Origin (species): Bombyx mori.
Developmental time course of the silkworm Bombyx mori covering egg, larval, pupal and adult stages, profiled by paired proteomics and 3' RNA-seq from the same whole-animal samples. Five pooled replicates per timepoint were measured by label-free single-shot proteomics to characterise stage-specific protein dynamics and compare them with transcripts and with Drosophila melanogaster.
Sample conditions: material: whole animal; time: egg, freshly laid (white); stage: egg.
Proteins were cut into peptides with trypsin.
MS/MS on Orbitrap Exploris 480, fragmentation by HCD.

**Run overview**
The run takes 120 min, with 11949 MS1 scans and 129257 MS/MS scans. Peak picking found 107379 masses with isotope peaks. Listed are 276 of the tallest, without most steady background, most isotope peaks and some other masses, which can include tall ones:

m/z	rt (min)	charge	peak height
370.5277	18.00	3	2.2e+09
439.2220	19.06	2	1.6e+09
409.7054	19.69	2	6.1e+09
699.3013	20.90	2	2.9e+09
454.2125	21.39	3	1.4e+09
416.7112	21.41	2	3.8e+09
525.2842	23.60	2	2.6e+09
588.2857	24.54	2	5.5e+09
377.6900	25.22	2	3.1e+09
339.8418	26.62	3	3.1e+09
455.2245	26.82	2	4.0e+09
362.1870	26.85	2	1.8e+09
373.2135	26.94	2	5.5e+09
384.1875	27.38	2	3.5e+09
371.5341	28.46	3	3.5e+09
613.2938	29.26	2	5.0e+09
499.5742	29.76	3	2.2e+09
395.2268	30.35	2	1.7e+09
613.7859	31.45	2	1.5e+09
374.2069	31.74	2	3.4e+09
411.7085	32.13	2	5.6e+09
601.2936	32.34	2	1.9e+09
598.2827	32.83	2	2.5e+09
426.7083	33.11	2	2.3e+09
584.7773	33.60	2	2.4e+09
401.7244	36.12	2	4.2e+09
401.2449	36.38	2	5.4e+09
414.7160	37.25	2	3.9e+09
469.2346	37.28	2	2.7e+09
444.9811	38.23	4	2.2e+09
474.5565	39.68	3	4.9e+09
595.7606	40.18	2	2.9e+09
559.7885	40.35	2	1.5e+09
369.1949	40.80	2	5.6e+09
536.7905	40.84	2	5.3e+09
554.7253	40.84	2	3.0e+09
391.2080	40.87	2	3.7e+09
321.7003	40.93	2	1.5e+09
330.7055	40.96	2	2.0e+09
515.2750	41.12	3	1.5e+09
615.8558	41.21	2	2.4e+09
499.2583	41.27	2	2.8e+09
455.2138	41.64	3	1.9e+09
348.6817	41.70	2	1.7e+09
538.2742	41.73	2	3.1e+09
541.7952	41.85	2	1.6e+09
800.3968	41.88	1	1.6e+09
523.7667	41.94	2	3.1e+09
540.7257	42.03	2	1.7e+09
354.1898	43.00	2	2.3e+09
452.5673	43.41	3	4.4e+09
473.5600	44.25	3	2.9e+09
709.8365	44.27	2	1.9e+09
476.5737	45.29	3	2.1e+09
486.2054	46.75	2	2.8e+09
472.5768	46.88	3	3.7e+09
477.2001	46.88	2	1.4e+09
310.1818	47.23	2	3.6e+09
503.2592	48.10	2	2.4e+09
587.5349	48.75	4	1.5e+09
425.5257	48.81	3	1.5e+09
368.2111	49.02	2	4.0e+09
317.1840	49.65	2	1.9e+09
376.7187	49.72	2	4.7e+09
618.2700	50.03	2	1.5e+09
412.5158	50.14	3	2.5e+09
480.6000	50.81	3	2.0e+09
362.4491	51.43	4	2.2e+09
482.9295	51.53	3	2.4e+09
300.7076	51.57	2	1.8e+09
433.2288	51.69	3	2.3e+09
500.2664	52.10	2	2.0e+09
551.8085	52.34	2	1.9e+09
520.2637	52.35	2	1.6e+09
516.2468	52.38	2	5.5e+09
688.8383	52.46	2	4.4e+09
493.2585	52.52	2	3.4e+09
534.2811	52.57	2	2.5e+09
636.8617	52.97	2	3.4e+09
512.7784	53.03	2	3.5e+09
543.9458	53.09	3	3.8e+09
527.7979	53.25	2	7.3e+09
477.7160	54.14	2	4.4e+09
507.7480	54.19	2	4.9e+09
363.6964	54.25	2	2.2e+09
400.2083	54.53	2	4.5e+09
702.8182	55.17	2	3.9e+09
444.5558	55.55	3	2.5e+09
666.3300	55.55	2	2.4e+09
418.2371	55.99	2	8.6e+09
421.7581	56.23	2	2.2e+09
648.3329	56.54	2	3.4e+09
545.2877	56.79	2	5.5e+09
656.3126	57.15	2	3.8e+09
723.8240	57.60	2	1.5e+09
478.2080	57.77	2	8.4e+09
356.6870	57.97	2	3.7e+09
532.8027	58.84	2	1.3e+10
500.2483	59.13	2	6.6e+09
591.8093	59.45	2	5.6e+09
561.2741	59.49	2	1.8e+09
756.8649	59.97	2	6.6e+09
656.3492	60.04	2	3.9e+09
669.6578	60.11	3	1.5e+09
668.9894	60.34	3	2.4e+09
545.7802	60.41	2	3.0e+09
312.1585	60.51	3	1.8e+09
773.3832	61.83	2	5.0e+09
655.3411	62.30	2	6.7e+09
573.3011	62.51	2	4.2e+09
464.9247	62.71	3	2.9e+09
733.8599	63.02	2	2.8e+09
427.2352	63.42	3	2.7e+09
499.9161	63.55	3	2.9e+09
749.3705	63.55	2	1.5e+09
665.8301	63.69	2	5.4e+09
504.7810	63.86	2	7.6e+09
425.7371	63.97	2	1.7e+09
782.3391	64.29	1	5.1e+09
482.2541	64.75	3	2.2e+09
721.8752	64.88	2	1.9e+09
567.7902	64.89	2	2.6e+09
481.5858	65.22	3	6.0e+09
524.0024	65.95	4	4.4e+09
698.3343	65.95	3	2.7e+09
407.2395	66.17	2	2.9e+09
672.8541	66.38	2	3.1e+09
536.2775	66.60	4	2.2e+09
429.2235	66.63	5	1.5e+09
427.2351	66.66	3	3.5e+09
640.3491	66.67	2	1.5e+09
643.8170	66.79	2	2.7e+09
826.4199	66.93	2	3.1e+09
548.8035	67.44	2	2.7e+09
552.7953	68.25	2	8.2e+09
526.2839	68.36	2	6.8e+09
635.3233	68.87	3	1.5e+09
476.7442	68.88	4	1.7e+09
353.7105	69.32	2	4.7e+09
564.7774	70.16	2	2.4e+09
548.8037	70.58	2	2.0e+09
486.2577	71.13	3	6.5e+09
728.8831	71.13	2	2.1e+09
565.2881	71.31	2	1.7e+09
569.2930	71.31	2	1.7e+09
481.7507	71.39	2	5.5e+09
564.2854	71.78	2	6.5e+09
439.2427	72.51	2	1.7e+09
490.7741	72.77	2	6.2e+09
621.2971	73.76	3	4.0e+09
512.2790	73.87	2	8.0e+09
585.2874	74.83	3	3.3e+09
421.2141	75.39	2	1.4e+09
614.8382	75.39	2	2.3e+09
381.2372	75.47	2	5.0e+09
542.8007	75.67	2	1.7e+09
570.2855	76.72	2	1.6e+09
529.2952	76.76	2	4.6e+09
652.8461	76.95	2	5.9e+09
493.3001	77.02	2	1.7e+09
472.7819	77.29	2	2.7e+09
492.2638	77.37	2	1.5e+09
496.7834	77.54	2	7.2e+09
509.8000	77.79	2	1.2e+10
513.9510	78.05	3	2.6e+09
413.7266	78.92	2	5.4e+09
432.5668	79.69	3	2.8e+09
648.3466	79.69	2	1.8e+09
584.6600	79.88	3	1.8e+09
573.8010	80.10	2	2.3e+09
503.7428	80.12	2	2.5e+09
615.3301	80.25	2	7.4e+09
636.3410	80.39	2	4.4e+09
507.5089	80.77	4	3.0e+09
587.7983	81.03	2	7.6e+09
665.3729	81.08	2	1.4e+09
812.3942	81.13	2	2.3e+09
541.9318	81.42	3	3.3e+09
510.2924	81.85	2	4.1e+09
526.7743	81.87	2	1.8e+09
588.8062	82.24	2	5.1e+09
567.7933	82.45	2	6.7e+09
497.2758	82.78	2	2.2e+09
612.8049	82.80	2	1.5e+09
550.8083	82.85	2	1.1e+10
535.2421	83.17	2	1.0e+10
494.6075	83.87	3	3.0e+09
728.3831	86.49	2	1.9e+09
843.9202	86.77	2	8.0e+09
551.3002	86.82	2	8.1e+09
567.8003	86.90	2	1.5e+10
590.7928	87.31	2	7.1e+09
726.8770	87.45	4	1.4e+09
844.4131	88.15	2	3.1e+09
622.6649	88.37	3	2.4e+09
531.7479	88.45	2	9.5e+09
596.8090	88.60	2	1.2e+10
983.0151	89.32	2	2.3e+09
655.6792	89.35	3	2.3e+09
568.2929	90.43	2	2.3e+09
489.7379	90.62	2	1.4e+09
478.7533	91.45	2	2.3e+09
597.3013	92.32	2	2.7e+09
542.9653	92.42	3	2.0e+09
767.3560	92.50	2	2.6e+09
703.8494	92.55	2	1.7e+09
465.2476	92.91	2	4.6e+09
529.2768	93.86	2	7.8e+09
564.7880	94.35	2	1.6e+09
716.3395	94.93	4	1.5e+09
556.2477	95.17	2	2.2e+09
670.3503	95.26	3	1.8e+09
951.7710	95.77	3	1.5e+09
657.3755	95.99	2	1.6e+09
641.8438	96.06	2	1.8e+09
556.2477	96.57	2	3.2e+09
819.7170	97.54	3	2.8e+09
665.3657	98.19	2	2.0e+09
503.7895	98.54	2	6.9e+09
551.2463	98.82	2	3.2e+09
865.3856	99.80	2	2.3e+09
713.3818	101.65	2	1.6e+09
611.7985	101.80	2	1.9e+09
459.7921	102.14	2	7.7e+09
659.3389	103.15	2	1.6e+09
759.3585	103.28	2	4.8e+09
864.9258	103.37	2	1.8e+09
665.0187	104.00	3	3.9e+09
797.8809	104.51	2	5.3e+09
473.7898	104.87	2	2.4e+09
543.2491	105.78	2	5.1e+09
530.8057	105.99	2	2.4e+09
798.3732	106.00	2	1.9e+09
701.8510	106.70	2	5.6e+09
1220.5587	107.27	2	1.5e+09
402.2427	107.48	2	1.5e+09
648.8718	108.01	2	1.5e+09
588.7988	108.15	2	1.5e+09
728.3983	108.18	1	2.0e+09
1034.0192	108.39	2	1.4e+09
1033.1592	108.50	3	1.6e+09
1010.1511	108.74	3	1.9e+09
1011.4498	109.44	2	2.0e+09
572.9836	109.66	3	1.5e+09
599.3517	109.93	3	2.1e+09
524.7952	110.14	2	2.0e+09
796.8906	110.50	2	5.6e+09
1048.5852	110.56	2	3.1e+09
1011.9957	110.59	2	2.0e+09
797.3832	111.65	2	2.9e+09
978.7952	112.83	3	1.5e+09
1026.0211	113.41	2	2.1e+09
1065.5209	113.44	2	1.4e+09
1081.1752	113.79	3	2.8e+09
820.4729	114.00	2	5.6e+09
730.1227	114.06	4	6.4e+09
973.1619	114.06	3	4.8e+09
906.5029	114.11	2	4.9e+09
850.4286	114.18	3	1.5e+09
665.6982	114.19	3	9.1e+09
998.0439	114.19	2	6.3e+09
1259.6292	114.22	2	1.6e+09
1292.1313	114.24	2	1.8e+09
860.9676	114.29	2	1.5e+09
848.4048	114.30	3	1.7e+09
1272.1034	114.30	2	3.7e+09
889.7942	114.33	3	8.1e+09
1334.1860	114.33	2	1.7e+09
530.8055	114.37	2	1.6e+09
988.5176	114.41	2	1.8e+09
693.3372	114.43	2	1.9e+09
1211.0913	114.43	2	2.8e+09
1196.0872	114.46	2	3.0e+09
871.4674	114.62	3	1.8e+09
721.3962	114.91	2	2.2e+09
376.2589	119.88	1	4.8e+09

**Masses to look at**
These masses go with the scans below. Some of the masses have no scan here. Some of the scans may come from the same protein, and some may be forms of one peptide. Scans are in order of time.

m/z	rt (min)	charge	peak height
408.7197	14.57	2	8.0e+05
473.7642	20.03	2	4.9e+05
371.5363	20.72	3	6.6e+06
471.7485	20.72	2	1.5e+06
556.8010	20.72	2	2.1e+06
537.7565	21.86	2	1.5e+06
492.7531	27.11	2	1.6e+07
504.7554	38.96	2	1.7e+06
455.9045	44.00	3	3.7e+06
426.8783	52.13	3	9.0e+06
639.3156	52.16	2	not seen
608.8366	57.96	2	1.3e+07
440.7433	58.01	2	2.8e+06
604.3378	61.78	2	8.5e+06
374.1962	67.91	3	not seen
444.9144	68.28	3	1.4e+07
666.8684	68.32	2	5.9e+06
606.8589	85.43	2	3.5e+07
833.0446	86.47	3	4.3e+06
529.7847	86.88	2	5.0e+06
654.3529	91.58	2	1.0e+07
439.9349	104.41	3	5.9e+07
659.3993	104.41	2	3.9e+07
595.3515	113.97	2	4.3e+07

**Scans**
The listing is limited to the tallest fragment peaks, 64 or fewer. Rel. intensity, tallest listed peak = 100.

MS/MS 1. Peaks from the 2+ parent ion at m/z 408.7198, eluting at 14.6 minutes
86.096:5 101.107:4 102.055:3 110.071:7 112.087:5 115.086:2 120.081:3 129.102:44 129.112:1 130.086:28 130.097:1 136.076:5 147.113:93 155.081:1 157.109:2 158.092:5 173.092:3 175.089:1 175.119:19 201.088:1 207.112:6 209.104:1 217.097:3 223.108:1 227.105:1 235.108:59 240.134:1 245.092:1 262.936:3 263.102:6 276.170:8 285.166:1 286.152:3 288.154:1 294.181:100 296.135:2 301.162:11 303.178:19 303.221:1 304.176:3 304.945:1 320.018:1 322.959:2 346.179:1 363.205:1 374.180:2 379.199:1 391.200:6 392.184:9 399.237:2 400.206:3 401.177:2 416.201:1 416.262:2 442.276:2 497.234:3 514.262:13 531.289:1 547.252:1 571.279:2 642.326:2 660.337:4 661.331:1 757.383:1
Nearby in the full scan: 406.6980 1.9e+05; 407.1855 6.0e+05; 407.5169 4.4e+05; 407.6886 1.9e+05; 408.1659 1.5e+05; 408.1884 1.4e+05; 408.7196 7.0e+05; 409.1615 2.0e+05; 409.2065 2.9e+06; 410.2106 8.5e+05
Proposed peptides:
  REDAVAR, strong
Protein: Large ribosomal subunit protein uL22 (RpL17, Q5UAS2)
Marked peaks:
m/z 175.119: y1
m/z 416.262: y4
m/z 531.289: y5
m/z 660.337: y6
m/z 286.152: b2
m/z 401.177: b3
m/z 571.279: b5
m/z 642.326: b6
m/z 157.109: y1-H2O
m/z 158.092: y1-NH3
m/z 399.237: y4-NH3
m/z 514.262: y5-NH3
m/z 129.112: a1
m/z 400.206: p-NH3++
m/z 102.055: immonium E
m/z 112.087: immonium R-NH3

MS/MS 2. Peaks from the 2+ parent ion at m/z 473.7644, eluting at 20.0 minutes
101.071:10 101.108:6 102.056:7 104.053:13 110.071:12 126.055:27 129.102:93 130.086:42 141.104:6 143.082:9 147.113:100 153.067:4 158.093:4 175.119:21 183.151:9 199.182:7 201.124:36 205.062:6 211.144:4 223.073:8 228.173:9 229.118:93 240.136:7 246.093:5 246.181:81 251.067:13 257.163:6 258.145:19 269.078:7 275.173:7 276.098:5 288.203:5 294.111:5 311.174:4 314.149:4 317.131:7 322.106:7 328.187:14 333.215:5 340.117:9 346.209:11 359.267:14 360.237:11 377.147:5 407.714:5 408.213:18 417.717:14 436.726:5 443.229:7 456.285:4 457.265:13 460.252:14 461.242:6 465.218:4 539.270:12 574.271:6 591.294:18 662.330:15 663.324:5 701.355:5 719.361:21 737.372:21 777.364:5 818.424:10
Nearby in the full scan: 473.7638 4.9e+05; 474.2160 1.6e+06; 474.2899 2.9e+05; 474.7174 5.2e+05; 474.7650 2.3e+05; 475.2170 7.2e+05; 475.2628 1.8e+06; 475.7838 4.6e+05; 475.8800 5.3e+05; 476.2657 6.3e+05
Proposed peptides:
  KVDAAESVK, very strong
Protein: cAMP-dependent protein kinase (100101210, A5JNM1)
Marked peaks:
m/z 147.113: y1
m/z 246.181: y2
m/z 333.215: y3
m/z 719.361: y7
m/z 818.424: y8
m/z 228.173: b2
m/z 701.355: b7
m/z 129.102: y1-H2O
m/z 130.086: y1-NH3
m/z 258.145: y5-H2O++
m/z 211.144: b2-NH3
m/z 101.108: a1
m/z 102.056: immonium E

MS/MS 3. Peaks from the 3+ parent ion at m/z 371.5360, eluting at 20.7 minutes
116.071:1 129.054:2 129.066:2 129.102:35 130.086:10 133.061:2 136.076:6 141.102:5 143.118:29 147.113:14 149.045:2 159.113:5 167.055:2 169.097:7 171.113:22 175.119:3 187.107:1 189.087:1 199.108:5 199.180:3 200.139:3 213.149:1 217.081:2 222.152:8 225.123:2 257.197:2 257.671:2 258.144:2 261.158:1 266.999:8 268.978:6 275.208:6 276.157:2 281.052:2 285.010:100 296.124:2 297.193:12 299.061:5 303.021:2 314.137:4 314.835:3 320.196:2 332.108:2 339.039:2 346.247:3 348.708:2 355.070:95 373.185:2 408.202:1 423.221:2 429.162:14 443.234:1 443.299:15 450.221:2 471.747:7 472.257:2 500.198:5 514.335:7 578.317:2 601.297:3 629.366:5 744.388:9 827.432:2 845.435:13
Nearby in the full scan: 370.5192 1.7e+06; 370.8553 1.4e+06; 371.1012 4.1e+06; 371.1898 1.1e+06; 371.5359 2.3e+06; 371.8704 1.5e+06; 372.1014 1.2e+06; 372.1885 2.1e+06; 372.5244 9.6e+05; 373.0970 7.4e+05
Proposed peptides:
  VAPTDDAPAKK, very strong
Protein: Large ribosomal subunit protein uL22 (RpL17, Q5UAS2)
Marked peaks:
m/z 147.113: y1
m/z 275.208: y2
m/z 346.247: y3
m/z 443.299: y4
m/z 222.152: y4++
m/z 514.335: y5
m/z 257.671: y5++
m/z 629.366: y6
m/z 744.388: y7
m/z 845.435: y8
m/z 423.221: y8++
m/z 471.747: y9++
m/z 314.835: y9+++
m/z 171.113: b2
m/z 129.102: y1-H2O
m/z 130.086: y1-NH3
m/z 257.197: y2-H2O
m/z 827.432: y8-H2O
m/z 143.118: a2
m/z 296.124: int PTD-H2O
m/z 297.193: int PAK
m/z 314.137: int PTD
m/z 332.108: int TDD
m/z 429.162: int PTDD
m/z 500.198: int PTDDA

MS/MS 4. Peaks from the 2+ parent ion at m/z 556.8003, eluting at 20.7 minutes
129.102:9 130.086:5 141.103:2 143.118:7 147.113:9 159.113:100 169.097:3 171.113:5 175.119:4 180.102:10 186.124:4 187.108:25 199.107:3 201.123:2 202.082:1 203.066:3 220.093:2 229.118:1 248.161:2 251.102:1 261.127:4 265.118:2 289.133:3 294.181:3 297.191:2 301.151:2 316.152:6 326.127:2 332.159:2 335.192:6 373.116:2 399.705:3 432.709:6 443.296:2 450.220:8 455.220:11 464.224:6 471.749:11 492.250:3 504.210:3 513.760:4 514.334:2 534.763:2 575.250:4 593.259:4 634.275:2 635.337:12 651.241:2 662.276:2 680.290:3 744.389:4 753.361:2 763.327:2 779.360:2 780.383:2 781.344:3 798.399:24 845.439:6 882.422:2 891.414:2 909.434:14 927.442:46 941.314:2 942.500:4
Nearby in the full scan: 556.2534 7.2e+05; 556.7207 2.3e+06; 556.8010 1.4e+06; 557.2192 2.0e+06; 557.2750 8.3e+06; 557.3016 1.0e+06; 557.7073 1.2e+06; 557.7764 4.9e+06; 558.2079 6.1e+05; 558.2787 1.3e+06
The same neutral mass as scan 3, in a different charge state and at about the same time. Recurring here: scan 3's b2, y1, y4, y5, y7, y8 and y9++.
Proposed peptides:
  VAPTDDAPAKK, strong
Protein: Large ribosomal subunit protein uL22 (RpL17, Q5UAS2)
Marked peaks:
m/z 147.113: y1
m/z 443.296: y4
m/z 514.334: y5
m/z 744.389: y7
m/z 845.439: y8
m/z 471.749: y9++
m/z 171.113: b2
m/z 129.102: y1-H2O
m/z 130.086: y1-NH3
m/z 143.118: a2

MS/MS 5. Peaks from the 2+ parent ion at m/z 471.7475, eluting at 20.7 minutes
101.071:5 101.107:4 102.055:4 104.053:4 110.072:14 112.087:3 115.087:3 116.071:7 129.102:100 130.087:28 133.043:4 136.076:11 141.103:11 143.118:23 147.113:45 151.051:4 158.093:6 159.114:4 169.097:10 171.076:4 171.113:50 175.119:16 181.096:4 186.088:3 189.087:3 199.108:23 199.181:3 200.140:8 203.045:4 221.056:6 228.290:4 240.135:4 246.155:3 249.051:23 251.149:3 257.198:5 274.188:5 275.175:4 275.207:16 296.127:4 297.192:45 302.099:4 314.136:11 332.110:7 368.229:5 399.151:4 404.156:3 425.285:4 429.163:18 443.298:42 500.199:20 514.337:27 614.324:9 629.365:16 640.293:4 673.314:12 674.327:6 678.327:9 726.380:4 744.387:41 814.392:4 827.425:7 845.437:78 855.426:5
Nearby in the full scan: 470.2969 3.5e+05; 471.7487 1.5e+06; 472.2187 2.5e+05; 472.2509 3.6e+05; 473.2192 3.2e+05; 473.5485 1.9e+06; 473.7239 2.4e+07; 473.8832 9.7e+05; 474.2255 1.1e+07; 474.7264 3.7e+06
Against scan 4, the neutral mass is about 170.11 Da lighter. The two peak together, so the shorter may have broken off the longer in the ion source. The peaks in common include scan 4's y1, y4, y5, y7 and y8.
Proposed peptides:
  PTDDAPAKK, very strong
Protein: Large ribosomal subunit protein uL22 (RpL17, Q5UAS2)
Marked peaks:
m/z 147.113: y1
m/z 275.207: y2
m/z 443.298: y4
m/z 514.337: y5
m/z 629.365: y6
m/z 744.387: y7
m/z 845.437: y8
m/z 199.108: b2
m/z 314.136: b3
m/z 429.163: b4
m/z 500.199: b5
m/z 129.102: y1-H2O
m/z 130.087: y1-NH3
m/z 257.198: y2-H2O
m/z 425.285: y4-H2O
m/z 726.380: y7-H2O
m/z 827.425: y8-H2O
m/z 181.096: b2-H2O
m/z 296.127: b3-H2O
m/z 171.113: a2
m/z 141.103: int AP-CO
m/z 169.097: int AP
m/z 200.140: int AK
m/z 240.135: int APA
m/z 297.192: int PAK
m/z 302.099: int DDA
m/z 332.110: int TDD
m/z 368.229: int APAK
m/z 399.151: int DDAP
m/z 101.107: immonium K

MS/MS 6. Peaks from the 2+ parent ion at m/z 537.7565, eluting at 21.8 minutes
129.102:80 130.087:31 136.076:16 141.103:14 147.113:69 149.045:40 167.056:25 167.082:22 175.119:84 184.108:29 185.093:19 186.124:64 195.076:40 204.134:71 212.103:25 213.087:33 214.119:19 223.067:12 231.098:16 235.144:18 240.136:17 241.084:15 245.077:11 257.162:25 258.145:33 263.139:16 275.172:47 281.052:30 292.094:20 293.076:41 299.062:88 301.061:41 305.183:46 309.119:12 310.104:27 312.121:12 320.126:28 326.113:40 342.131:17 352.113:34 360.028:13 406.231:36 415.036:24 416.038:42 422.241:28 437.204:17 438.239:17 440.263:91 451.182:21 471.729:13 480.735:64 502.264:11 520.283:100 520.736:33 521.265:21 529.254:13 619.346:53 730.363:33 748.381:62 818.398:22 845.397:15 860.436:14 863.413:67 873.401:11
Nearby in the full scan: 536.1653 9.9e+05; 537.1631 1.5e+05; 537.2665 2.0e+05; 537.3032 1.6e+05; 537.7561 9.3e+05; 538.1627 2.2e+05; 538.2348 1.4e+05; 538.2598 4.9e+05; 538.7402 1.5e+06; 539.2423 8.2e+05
Proposed peptides:
  NPDEVNTTGK, very strong
Protein: Rhodanese domain-containing protein (A0A8R1WN11)
Marked peaks:
m/z 147.113: y1
m/z 204.134: y2
m/z 305.183: y3
m/z 406.231: y4
m/z 619.346: y6
m/z 748.381: y7
m/z 863.413: y8
m/z 480.735: y9++
m/z 212.103: b2
m/z 129.102: y1-H2O
m/z 130.087: y1-NH3
m/z 186.124: y2-H2O
m/z 502.264: y5-H2O
m/z 845.397: y8-H2O
m/z 471.729: y9-H2O++
m/z 195.076: b2-NH3
m/z 309.119: b3-H2O
m/z 310.104: b3-NH3
m/z 184.108: a2
m/z 342.131: int PDE

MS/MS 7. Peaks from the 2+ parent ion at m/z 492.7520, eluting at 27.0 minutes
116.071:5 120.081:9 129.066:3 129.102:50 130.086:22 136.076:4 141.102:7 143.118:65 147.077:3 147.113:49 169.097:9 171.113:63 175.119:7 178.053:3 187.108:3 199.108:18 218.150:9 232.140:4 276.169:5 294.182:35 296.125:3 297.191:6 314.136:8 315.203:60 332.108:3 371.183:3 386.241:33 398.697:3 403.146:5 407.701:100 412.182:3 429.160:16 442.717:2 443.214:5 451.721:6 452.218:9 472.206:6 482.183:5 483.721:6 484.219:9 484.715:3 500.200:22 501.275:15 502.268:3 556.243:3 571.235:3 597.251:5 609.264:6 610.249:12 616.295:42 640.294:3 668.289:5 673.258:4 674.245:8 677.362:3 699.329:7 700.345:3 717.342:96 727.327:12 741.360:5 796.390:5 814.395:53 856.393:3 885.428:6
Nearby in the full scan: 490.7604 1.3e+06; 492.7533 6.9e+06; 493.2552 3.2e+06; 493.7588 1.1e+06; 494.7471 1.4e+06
Relative to scan 4, this peptide measures about 128.10 Da lighter. Shared peaks include scan 4's b2 and y1. Moved by the same mass, divided by the ion's charge: that scan's y4 to 315.203 (y3 here), y5 to 386.241 (y4 here), y7 to 616.295 (y6 here), y8 to 717.342 (y7 here), y9++ to 407.701 (y8++ here).
Proposed peptides:
  VAPTDDAPAK, very strong
Protein: Large ribosomal subunit protein uL22 (RpL17, Q5UAS2)
Marked peaks:
m/z 147.113: y1
m/z 218.150: y2
m/z 315.203: y3
m/z 386.241: y4
m/z 616.295: y6
m/z 717.342: y7
m/z 814.395: y8
m/z 407.701: y8++
m/z 885.428: y9
m/z 171.113: b2
m/z 129.102: y1-H2O
m/z 130.086: y1-NH3
m/z 297.191: y3-H2O
m/z 699.329: y7-H2O
m/z 796.390: y8-H2O
m/z 398.697: y8-H2O++
m/z 143.118: a2
m/z 141.102: int AP-CO
m/z 169.097: int AP
m/z 199.108: int PT
m/z 296.125: int PTD-H2O
m/z 314.136: int PTD
m/z 332.108: int TDD
m/z 403.146: int TDDA
m/z 429.160: int PTDD
m/z 500.200: int PTDDA
m/z 597.251: int PTDDAP

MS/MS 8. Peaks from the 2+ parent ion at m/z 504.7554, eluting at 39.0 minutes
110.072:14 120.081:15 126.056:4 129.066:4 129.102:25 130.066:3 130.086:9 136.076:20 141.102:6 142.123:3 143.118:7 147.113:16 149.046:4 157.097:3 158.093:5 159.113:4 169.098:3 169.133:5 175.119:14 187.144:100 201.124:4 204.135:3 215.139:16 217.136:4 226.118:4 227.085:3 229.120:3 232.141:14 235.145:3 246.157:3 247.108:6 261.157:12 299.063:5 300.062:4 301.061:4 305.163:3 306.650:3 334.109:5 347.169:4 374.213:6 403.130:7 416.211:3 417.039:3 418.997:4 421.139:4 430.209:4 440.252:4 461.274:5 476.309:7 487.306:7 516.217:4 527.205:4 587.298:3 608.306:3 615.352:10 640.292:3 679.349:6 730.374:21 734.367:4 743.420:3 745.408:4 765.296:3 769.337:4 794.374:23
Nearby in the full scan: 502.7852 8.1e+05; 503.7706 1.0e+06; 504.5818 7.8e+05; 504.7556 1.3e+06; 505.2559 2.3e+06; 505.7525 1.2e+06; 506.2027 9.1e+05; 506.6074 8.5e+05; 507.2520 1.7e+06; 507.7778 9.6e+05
Proposed peptides:
  TLDAM[Oxidation]SINK, very strong
Protein: Beta-hexosaminidase (A0A8R2AJL6)
Marked peaks:
m/z 147.113: y1
m/z 261.157: y2
m/z 461.274: y4
m/z 608.306: y5
m/z 679.349: y6
m/z 794.374: y7
m/z 215.139: b2
m/z 129.102: y1-H2O
m/z 130.086: y1-NH3
m/z 615.352: y6-CH4SO
m/z 730.374: y7-CH4SO
m/z 187.144: a2
m/z 334.109: int DAM[Oxidation]
m/z 421.139: int DAM[Oxidation]S

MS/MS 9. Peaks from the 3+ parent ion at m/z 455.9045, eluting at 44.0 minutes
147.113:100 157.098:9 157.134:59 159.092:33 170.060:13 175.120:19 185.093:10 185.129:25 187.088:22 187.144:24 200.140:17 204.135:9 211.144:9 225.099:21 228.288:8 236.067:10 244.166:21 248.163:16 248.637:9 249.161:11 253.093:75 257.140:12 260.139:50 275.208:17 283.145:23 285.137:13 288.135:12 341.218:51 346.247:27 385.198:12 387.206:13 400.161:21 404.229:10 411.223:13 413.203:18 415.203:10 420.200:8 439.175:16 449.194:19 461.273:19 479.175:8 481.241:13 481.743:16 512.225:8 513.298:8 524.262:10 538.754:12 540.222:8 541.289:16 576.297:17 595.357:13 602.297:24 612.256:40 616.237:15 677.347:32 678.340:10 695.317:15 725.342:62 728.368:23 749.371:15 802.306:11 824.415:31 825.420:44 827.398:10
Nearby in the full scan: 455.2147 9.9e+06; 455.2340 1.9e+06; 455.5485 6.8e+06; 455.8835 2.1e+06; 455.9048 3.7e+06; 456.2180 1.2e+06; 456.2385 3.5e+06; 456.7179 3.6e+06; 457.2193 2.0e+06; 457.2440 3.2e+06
Proposed peptides:
  KGAFHPSMVYTK, very strong
Protein: Beta-hexosaminidase (A0A8R2AJL6)
Marked peaks:
m/z 147.113: y1
m/z 248.163: y2
m/z 411.223: y3
m/z 728.368: y6
m/z 825.420: y7
m/z 481.743: y8++
m/z 404.229: b4
m/z 541.289: b5
m/z 387.206: b4-NH3
m/z 524.262: b5-NH3
m/z 420.200: b8-NH3++
m/z 513.298: a5

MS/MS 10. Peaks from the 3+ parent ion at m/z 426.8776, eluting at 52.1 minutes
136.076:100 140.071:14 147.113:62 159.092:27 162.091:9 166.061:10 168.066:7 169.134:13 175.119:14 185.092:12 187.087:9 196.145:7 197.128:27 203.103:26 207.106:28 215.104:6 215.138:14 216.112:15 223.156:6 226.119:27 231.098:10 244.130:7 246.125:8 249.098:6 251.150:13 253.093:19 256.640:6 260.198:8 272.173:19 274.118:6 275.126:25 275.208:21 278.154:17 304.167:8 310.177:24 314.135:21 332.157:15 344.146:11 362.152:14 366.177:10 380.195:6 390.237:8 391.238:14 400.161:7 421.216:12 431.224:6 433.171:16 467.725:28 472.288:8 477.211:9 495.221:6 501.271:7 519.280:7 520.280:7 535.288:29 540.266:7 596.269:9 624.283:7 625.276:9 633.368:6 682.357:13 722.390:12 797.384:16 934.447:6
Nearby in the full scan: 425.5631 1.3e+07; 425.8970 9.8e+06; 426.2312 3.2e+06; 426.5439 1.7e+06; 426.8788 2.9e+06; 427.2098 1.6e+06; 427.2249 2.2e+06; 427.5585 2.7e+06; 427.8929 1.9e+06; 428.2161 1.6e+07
Proposed peptides:
  TEIHDFPQYK isolated at M+1, very strong
Protein: Beta-hexosaminidase (A0A8R2AJL6)
Marked peaks:
m/z 147.113: y1
m/z 310.177: y2
m/z 535.288: y4
m/z 682.357: y5
m/z 797.384: y6
m/z 934.447: y7
m/z 467.725: y7++
m/z 231.098: b2
m/z 596.269: b5
m/z 203.103: a2
m/z 366.177: int IHD
m/z 380.195: int EIH
m/z 400.161: int HDF
m/z 495.221: int EIHD
m/z 136.076: immonium Y

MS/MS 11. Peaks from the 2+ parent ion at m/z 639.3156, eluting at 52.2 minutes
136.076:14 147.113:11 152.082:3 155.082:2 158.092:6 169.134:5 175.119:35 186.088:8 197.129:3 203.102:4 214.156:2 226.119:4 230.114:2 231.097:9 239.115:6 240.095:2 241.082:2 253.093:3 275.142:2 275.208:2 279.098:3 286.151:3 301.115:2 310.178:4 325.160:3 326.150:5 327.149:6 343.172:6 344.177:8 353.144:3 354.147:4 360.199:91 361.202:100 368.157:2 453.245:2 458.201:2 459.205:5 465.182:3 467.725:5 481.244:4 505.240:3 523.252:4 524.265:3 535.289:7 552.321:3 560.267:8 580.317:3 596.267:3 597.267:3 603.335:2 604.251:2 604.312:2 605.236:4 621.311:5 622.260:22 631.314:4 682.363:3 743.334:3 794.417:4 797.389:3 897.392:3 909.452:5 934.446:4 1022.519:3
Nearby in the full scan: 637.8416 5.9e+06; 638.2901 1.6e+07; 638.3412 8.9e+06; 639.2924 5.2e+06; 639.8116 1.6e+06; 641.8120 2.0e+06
Proposed peptides:
  TEIHDFPQYK, strong
Protein: Beta-hexosaminidase (A0A8R2AJL6)
Marked peaks:
m/z 147.113: y1
m/z 310.178: y2
m/z 535.289: y4
m/z 682.363: y5
m/z 797.389: y6
m/z 934.446: y7
m/z 467.725: y7++
m/z 524.265: y8++
m/z 231.097: b2
m/z 344.177: b3
m/z 481.244: b4
m/z 596.267: b5
m/z 743.334: b6
m/z 459.205: y7-NH3++
m/z 203.102: a2
m/z 453.245: a4
m/z 136.076: immonium Y

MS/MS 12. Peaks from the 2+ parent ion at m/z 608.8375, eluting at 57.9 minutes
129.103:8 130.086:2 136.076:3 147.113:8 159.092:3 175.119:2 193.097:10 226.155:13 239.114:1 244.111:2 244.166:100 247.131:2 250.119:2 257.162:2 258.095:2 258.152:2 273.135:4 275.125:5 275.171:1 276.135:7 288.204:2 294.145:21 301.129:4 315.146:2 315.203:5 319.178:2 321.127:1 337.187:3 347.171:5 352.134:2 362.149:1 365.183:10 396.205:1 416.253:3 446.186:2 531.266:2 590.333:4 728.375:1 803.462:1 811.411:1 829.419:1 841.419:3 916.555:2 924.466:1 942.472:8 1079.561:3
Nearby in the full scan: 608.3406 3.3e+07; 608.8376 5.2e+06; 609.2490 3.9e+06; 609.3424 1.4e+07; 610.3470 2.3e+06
Proposed peptides:
  HYLSLNTIQK, strong
Protein: Beta-hexosaminidase (A0A8R2AJL6)
Marked peaks:
m/z 147.113: y1
m/z 275.171: y2
m/z 803.462: y7
m/z 916.555: y8
m/z 301.129: b2
m/z 728.375: b6
m/z 829.419: b7
m/z 129.103: y1-H2O
m/z 130.086: y1-NH3
m/z 257.162: y2-H2O
m/z 396.205: b3-H2O
m/z 811.411: b7-H2O
m/z 273.135: a2
m/z 136.076: immonium Y

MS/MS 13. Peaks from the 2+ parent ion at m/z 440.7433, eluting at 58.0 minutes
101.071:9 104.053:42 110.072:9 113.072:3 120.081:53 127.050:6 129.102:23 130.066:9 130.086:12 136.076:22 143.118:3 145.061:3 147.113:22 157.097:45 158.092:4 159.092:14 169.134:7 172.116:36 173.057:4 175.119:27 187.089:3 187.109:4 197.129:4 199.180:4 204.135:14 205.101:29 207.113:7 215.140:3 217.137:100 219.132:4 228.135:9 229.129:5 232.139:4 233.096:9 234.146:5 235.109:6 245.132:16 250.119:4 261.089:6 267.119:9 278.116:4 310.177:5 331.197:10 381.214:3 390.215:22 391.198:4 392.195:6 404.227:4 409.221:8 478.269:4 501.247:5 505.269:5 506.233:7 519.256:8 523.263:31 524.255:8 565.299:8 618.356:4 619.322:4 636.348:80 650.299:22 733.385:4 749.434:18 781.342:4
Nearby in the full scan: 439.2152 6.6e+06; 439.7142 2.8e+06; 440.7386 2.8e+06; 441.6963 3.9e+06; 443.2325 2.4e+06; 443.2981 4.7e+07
Proposed peptides:
  MIINYAR, strong
Protein: Beta-hexosaminidase (A0A8R2AJL6)
Marked peaks:
m/z 175.119: y1
m/z 409.221: y3
m/z 523.263: y4
m/z 636.348: y5
m/z 749.434: y6
m/z 245.132: b2
m/z 158.092: y1-NH3
m/z 229.129: y2-NH3
m/z 392.195: y3-NH3
m/z 506.233: y4-NH3
m/z 619.322: y5-NH3
m/z 217.137: a2
m/z 207.113: int YA-CO
m/z 228.135: int IN
m/z 235.109: int YA
m/z 250.119: int NY-CO
m/z 278.116: int NY
m/z 391.198: int INY
m/z 104.053: immonium M
m/z 136.076: immonium Y
Probable co-eluting peptide: TMMEWGK/2 at m/z 441.70, with y1 147.113, y2 204.135, b2 233.096, y3 390.215, y4 519.256, y5 650.299, y6 781.342

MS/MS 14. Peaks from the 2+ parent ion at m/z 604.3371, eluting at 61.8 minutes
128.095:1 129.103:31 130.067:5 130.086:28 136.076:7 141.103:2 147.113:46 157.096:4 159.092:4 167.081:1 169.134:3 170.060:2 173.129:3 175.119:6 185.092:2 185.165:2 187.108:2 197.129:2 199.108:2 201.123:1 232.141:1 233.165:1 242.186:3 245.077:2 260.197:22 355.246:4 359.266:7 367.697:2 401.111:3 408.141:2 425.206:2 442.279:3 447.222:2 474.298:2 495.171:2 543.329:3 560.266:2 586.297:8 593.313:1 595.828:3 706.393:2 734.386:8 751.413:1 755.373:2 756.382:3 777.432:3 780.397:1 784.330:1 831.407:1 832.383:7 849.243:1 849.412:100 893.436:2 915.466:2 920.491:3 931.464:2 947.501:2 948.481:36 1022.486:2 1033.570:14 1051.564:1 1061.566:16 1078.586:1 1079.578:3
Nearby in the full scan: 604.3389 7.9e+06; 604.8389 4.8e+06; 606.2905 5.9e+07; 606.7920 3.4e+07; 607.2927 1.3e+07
Proposed peptides:
  RVVSYEDVLK, very strong
Protein: Rhodanese domain-containing protein (A0A8R1WN11)
Marked peaks:
m/z 147.113: y1
m/z 260.197: y2
m/z 359.266: y3
m/z 474.298: y4
m/z 1051.564: y9
m/z 355.246: b3
m/z 442.279: b4
m/z 734.386: b6
m/z 367.697: b6++
m/z 849.412: b7
m/z 425.206: b7++
m/z 948.481: b8
m/z 1061.566: b9
m/z 129.103: y1-H2O
m/z 130.086: y1-NH3
m/z 242.186: y2-H2O
m/z 831.407: b7-H2O
m/z 832.383: b7-NH3
m/z 706.393: a6
m/z 920.491: a8
m/z 1033.570: a9
m/z 595.828: p-NH3++
m/z 187.108: int VS
m/z 245.077: int ED
m/z 408.141: int YED
m/z 495.171: int SYED
m/z 136.076: immonium Y

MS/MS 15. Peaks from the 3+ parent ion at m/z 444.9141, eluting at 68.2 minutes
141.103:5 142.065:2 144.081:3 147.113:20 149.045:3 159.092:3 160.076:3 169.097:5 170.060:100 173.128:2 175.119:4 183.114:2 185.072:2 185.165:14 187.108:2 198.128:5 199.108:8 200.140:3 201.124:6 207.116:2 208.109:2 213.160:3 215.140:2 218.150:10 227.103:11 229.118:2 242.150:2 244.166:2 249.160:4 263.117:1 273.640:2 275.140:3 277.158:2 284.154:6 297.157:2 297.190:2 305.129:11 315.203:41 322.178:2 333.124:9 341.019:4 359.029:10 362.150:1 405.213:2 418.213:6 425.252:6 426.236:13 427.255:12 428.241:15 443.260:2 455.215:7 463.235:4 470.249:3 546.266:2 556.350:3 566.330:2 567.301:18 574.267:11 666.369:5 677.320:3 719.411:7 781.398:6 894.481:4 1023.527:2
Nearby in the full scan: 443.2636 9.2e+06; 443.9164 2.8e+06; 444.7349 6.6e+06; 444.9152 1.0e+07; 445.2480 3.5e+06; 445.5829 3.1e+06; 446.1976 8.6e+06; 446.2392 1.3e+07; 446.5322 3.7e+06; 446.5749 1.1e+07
Proposed peptides:
  VIPEIDVPGHTR, strong
Protein: Beta-hexosaminidase (A0A8R2AJL6)
Marked peaks:
m/z 175.119: y1
m/z 207.116: y3++
m/z 470.249: y4
m/z 567.301: y5
m/z 284.154: y5++
m/z 666.369: y6
m/z 781.398: y7
m/z 894.481: y8
m/z 1023.527: y9
m/z 213.160: b2
m/z 185.165: a2

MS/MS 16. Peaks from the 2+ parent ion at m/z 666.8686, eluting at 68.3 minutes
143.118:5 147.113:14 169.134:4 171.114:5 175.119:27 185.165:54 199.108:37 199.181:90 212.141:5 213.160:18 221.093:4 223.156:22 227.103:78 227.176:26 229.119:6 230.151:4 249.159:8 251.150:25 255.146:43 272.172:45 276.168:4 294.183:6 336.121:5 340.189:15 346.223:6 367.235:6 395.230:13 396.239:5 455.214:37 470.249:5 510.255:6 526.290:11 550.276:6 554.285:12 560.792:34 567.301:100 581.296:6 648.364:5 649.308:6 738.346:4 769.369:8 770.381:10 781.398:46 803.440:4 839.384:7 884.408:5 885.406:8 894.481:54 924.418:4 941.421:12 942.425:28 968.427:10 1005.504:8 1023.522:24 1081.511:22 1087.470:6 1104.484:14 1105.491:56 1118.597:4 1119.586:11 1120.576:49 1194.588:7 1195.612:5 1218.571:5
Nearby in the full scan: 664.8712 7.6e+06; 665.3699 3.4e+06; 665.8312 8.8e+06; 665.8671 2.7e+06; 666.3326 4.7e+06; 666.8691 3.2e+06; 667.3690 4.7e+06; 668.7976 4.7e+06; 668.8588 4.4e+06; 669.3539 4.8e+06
The same neutral mass as scan 15, at another charge and at about the same time. The peaks in common include that scan's b2, y1, y4, y5, y7, y8 and y9.
Proposed peptides:
  VIPEIDVPGHTR, very strong
Protein: Beta-hexosaminidase (A0A8R2AJL6)
Marked peaks:
m/z 175.119: y1
m/z 276.168: y2
m/z 470.249: y4
m/z 567.301: y5
m/z 781.398: y7
m/z 894.481: y8
m/z 1023.522: y9
m/z 1120.576: y10
m/z 560.792: y10++
m/z 213.160: b2
m/z 550.276: y5-NH3
m/z 648.364: y6-H2O
m/z 1005.504: y9-H2O
m/z 185.165: a2
m/z 340.189: int IPE
m/z 455.214: int PEID
m/z 554.285: int PEIDV
Probable co-eluting peptide: IIYGDSTADTFK/2 at m/z 665.83, with y1 147.113, b2 227.176, y2 294.183, y3 395.230, y4 510.255, y5 581.296, y9 941.421, y10 1104.484

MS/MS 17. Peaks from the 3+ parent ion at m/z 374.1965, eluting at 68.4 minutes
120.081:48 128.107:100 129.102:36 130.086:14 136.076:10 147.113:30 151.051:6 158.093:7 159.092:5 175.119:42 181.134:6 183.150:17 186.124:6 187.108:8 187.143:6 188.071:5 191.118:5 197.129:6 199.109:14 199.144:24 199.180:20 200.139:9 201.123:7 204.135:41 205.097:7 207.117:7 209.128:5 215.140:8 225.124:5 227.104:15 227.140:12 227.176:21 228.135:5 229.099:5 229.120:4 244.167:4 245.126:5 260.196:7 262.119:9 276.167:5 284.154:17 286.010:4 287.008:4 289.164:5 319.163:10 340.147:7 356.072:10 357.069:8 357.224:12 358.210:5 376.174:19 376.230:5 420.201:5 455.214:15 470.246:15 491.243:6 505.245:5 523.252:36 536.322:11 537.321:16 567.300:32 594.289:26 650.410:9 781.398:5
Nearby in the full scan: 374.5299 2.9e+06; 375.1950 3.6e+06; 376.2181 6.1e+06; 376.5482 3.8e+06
Relative to scan 15, this peptide measures about 212.15 Da lighter. The peaks in common include that scan's y1, y3++, y4, y5, y5++ and y7.
Proposed peptides:
  PEIDVPGHTR, very strong
Protein: Beta-hexosaminidase (A0A8R2AJL6)
Marked peaks:
m/z 175.119: y1
m/z 276.167: y2
m/z 207.117: y3++
m/z 470.246: y4
m/z 567.300: y5
m/z 284.154: y5++
m/z 781.398: y7
m/z 227.104: b2
m/z 455.214: b4
m/z 158.093: y1-NH3
m/z 199.109: a2

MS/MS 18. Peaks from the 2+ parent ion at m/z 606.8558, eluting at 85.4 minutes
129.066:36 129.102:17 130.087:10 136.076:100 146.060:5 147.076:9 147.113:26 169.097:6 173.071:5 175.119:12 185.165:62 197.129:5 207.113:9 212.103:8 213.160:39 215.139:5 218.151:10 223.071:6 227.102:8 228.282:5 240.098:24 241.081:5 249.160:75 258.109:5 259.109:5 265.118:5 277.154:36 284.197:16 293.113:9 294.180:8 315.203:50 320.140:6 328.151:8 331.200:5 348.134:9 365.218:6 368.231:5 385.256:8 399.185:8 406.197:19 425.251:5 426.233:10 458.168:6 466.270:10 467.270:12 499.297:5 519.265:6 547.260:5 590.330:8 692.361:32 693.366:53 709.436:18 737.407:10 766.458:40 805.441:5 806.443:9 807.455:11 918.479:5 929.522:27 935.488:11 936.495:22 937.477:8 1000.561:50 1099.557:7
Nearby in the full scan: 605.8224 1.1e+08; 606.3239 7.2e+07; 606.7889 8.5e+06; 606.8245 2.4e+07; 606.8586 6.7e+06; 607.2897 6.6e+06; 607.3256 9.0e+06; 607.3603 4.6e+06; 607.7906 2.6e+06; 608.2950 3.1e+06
Proposed peptides:
  VIAYGPLNPIR, strong
Protein: Beta-hexosaminidase (A0A8R2AJL6)
Marked peaks:
m/z 175.119: y1
m/z 385.256: y3
m/z 499.297: y4
m/z 709.436: y6
m/z 766.458: y7
m/z 929.522: y8
m/z 1000.561: y9
m/z 213.160: b2
m/z 284.197: b3
m/z 368.231: y3-NH3
m/z 185.165: a2
m/z 136.076: immonium Y
Probable co-eluting peptide: LYEIPETAFK/2 at m/z 605.82, with y1 147.113, b2 277.154, y2 294.180, y3 365.218, b3 406.197, y4 466.270, y6 692.361, y7 805.441

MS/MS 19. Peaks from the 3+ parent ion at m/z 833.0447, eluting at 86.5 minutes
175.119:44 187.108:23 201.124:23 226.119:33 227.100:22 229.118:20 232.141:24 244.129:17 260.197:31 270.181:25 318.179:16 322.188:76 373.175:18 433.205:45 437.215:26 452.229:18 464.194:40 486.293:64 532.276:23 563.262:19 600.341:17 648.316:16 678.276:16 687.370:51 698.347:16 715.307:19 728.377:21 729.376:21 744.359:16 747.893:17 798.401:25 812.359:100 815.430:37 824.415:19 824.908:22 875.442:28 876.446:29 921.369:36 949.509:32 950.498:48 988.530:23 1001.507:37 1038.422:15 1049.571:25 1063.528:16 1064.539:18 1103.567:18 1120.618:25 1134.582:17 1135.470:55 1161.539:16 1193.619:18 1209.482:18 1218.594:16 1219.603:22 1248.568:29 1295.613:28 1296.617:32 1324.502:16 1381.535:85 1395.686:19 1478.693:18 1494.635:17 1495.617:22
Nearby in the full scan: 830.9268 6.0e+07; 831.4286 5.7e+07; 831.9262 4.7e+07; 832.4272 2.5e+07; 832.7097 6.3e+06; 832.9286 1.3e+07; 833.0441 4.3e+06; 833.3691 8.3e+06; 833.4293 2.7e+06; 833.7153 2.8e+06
Proposed peptides:
  YYHVGGDEVDLSC[Carbamidomethyl]WQSNPELK isolated at M+1, very strong
Protein: Beta-hexosaminidase (A0A8R2AJL6)
Marked peaks:
m/z 260.197: y2
m/z 486.293: y4
m/z 600.341: y5
m/z 687.370: y6
m/z 815.430: y7
m/z 1001.507: y8
m/z 1161.539: y9
m/z 464.194: b3
m/z 563.262: b4
m/z 921.369: b8
m/z 1135.470: b10
m/z 1495.617: b13
m/z 798.401: y7-NH3
m/z 1248.568: p++

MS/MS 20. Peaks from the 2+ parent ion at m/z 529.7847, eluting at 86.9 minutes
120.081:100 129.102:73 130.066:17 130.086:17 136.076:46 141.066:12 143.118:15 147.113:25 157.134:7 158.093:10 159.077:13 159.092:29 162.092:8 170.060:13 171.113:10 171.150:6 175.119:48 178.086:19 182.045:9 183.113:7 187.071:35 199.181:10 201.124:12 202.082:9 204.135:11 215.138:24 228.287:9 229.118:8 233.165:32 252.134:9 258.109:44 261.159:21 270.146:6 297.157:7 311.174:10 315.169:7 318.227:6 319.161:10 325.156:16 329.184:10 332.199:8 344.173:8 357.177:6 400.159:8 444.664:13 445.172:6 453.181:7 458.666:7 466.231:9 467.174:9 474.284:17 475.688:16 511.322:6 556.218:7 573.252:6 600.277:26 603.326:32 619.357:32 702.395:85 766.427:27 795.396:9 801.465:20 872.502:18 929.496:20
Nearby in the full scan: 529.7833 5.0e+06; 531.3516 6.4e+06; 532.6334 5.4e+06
Proposed peptides:
  ADAVVELWR, very strong
Protein: E3 ubiquitin-protein ligase (A0A8R2R2I9)
Marked peaks:
m/z 175.119: y1
m/z 474.284: y3
m/z 603.326: y4
m/z 702.395: y5
m/z 801.465: y6
m/z 872.502: y7
m/z 187.071: b2
m/z 258.109: b3
m/z 357.177: b4
m/z 158.093: y1-NH3
m/z 344.173: y2-NH3
m/z 159.077: a2
m/z 329.184: a4
m/z 159.092: immonium W

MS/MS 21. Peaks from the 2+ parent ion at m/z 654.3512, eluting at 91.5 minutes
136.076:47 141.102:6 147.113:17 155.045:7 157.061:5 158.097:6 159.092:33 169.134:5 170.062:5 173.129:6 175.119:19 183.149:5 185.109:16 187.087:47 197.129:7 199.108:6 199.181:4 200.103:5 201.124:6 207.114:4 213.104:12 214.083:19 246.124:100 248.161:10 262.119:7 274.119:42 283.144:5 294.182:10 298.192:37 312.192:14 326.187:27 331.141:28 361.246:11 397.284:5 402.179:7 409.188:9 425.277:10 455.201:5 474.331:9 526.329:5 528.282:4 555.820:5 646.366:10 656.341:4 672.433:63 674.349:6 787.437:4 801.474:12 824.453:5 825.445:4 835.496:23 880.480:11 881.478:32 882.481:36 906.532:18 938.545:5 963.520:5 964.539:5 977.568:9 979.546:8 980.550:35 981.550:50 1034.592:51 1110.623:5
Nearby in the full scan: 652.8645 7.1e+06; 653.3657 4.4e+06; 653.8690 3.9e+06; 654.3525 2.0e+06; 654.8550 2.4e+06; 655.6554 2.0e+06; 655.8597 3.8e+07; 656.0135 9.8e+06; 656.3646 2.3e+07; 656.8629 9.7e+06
Proposed peptides:
  SWGAAYPTLLTK, very strong
Protein: Beta-hexosaminidase (A0A8R2AJL6)
Marked peaks:
m/z 147.113: y1
m/z 248.161: y2
m/z 361.246: y3
m/z 474.331: y4
m/z 672.433: y6
m/z 835.496: y7
m/z 906.532: y8
m/z 977.568: y9
m/z 1034.592: y10
m/z 274.119: b2
m/z 331.141: b3
m/z 402.179: b4
m/z 455.201: b5-H2O
m/z 246.124: a2
m/z 199.108: int PT
m/z 200.103: int GAA
m/z 294.182: int PTL-H2O
m/z 312.192: int PTL
m/z 425.277: int PTLL
m/z 526.329: int PTLLT
m/z 136.076: immonium Y
m/z 159.092: immonium W

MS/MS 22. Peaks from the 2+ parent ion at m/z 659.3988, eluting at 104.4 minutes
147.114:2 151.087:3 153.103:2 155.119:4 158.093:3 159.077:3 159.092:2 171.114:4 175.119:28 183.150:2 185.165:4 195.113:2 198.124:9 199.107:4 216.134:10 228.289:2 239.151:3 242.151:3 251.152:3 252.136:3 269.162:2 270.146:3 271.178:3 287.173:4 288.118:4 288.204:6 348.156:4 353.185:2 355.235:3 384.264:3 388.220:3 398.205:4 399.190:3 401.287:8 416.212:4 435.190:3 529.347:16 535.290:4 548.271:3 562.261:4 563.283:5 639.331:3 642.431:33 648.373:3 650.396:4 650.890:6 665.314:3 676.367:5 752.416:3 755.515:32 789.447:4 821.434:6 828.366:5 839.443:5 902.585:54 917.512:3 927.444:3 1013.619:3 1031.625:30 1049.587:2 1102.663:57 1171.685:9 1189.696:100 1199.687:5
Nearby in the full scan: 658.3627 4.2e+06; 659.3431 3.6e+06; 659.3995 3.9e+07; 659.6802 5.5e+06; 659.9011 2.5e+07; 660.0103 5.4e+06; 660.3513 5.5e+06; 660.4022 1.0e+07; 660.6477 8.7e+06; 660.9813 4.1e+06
Proposed peptides:
  KSAEFLLQLLR, very strong
Protein: Large ribosomal subunit protein uL22 (RpL17, Q5UAS2)
Marked peaks:
m/z 175.119: y1
m/z 288.204: y2
m/z 401.287: y3
m/z 529.347: y4
m/z 642.431: y5
m/z 755.515: y6
m/z 902.585: y7
m/z 1031.625: y8
m/z 1102.663: y9
m/z 1189.696: y10
m/z 216.134: b2
m/z 287.173: b3
m/z 416.212: b4
m/z 563.283: b5
m/z 676.367: b6
m/z 789.447: b7
m/z 917.512: b8
m/z 158.093: y1-NH3
m/z 271.178: y2-NH3
m/z 384.264: y3-NH3
m/z 1013.619: y8-H2O
m/z 1171.685: y10-H2O
m/z 198.124: b2-H2O
m/z 199.107: b2-NH3
m/z 269.162: b3-H2O
m/z 270.146: b3-NH3
m/z 398.205: b4-H2O
m/z 399.190: b4-NH3
m/z 388.220: a4
m/z 535.290: a5
m/z 648.373: a6
m/z 650.396: p-H2O++
m/z 650.890: p-NH3++
m/z 159.077: int SA
m/z 242.151: int LQ
m/z 288.118: int SAE
m/z 348.156: int AEF
m/z 355.235: int LLQ
m/z 435.190: int SAEF

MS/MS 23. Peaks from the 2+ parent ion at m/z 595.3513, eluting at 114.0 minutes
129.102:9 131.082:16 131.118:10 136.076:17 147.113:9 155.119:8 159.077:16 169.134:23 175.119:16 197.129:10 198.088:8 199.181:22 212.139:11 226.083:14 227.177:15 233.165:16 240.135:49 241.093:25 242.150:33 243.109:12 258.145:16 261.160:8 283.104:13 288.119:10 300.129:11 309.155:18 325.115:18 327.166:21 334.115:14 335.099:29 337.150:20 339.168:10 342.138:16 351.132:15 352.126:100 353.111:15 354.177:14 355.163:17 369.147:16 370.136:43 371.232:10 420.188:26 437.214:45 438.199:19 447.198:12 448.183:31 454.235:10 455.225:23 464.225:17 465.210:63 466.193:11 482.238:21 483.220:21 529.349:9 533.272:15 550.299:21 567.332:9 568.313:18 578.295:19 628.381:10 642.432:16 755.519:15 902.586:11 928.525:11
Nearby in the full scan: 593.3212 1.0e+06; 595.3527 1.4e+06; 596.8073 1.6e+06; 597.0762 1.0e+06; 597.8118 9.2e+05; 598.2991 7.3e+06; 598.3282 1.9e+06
Relative to scan 22, the neutral mass is about 128.10 Da lighter. Shared peaks include scan 22's y1, y4, y5, y6 and y7. Shifted by that mass: that scan's b3 to 159.077 (b2 here), b4 to 288.119 (b3 here).
Proposed peptides:
  SAEFLLQLLR, strong
Protein: Large ribosomal subunit protein uL22 (RpL17, Q5UAS2)
Marked peaks:
m/z 175.119: y1
m/z 529.349: y4
m/z 642.432: y5
m/z 755.519: y6
m/z 902.586: y7
m/z 159.077: b2
m/z 288.119: b3
m/z 131.082: a2

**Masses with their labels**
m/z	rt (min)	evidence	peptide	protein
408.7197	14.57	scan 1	REDAVAR	RpL17
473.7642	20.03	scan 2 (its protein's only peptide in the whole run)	KVDAAESVK	cAMP-dependent protein kinase (A5JNM1) (rests on one peptide)
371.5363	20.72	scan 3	VAPTDDAPAKK	RpL17
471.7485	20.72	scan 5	PTDDAPAKK	RpL17
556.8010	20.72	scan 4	VAPTDDAPAKK	RpL17
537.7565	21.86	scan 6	NPDEVNTTGK	Rhodanese domain-containing protein (A0A8R1WN11)
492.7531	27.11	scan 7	VAPTDDAPAK	RpL17
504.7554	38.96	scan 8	TLDAM[Oxidation]SINK	Beta-hexosaminidase (A0A8R2AJL6)
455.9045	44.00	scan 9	KGAFHPSMVYTK	Beta-hexosaminidase (A0A8R2AJL6)
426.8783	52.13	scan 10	TEIHDFPQYK isolated at M+1	Beta-hexosaminidase (A0A8R2AJL6)
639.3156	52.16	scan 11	TEIHDFPQYK	Beta-hexosaminidase (A0A8R2AJL6)
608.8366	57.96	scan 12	HYLSLNTIQK	Beta-hexosaminidase (A0A8R2AJL6)
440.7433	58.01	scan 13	MIINYAR	Beta-hexosaminidase (A0A8R2AJL6)
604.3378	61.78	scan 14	RVVSYEDVLK	Rhodanese domain-containing protein (A0A8R1WN11)
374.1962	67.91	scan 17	PEIDVPGHTR	Beta-hexosaminidase (A0A8R2AJL6)
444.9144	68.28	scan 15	VIPEIDVPGHTR	Beta-hexosaminidase (A0A8R2AJL6)
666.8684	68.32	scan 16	VIPEIDVPGHTR	Beta-hexosaminidase (A0A8R2AJL6)
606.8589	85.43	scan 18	VIAYGPLNPIR	Beta-hexosaminidase (A0A8R2AJL6)
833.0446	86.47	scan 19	YYHVGGDEVDLSC[Carbamidomethyl]WQSNPELK isolated at M+1	Beta-hexosaminidase (A0A8R2AJL6)
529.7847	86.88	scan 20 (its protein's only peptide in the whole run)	ADAVVELWR	E3 ubiquitin-protein ligase (A0A8R2R2I9) (rests on one peptide)
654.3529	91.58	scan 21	SWGAAYPTLLTK	Beta-hexosaminidase (A0A8R2AJL6)
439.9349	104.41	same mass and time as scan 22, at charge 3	KSAEFLLQLLR	RpL17
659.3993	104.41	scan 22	KSAEFLLQLLR	RpL17
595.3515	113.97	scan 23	SAEFLLQLLR	RpL17

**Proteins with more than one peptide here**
- Scans 1, 3, 4, 5, 7, 22 and 23: 6 peptides of Large ribosomal subunit protein uL22 (RpL17, Q5UAS2). These scans cover residues 86-96 and 153-170 of its 187 residues.
- Scans 6 and 14: 2 peptides of Rhodanese domain-containing protein (A0A8R1WN11). These scans cover residues 83-92 and 106-115 of its 194 residues.
- Scans 8, 9, 10, 11, 12, 13, 15, 16, 17, 18, 19 and 21: 10 peptides of Beta-hexosaminidase (A0A8R2AJL6). These scans cover residues 194-203, 214-232, 259-270, 275-281, 287-310, 317-327 and 349-369 of its 559 residues.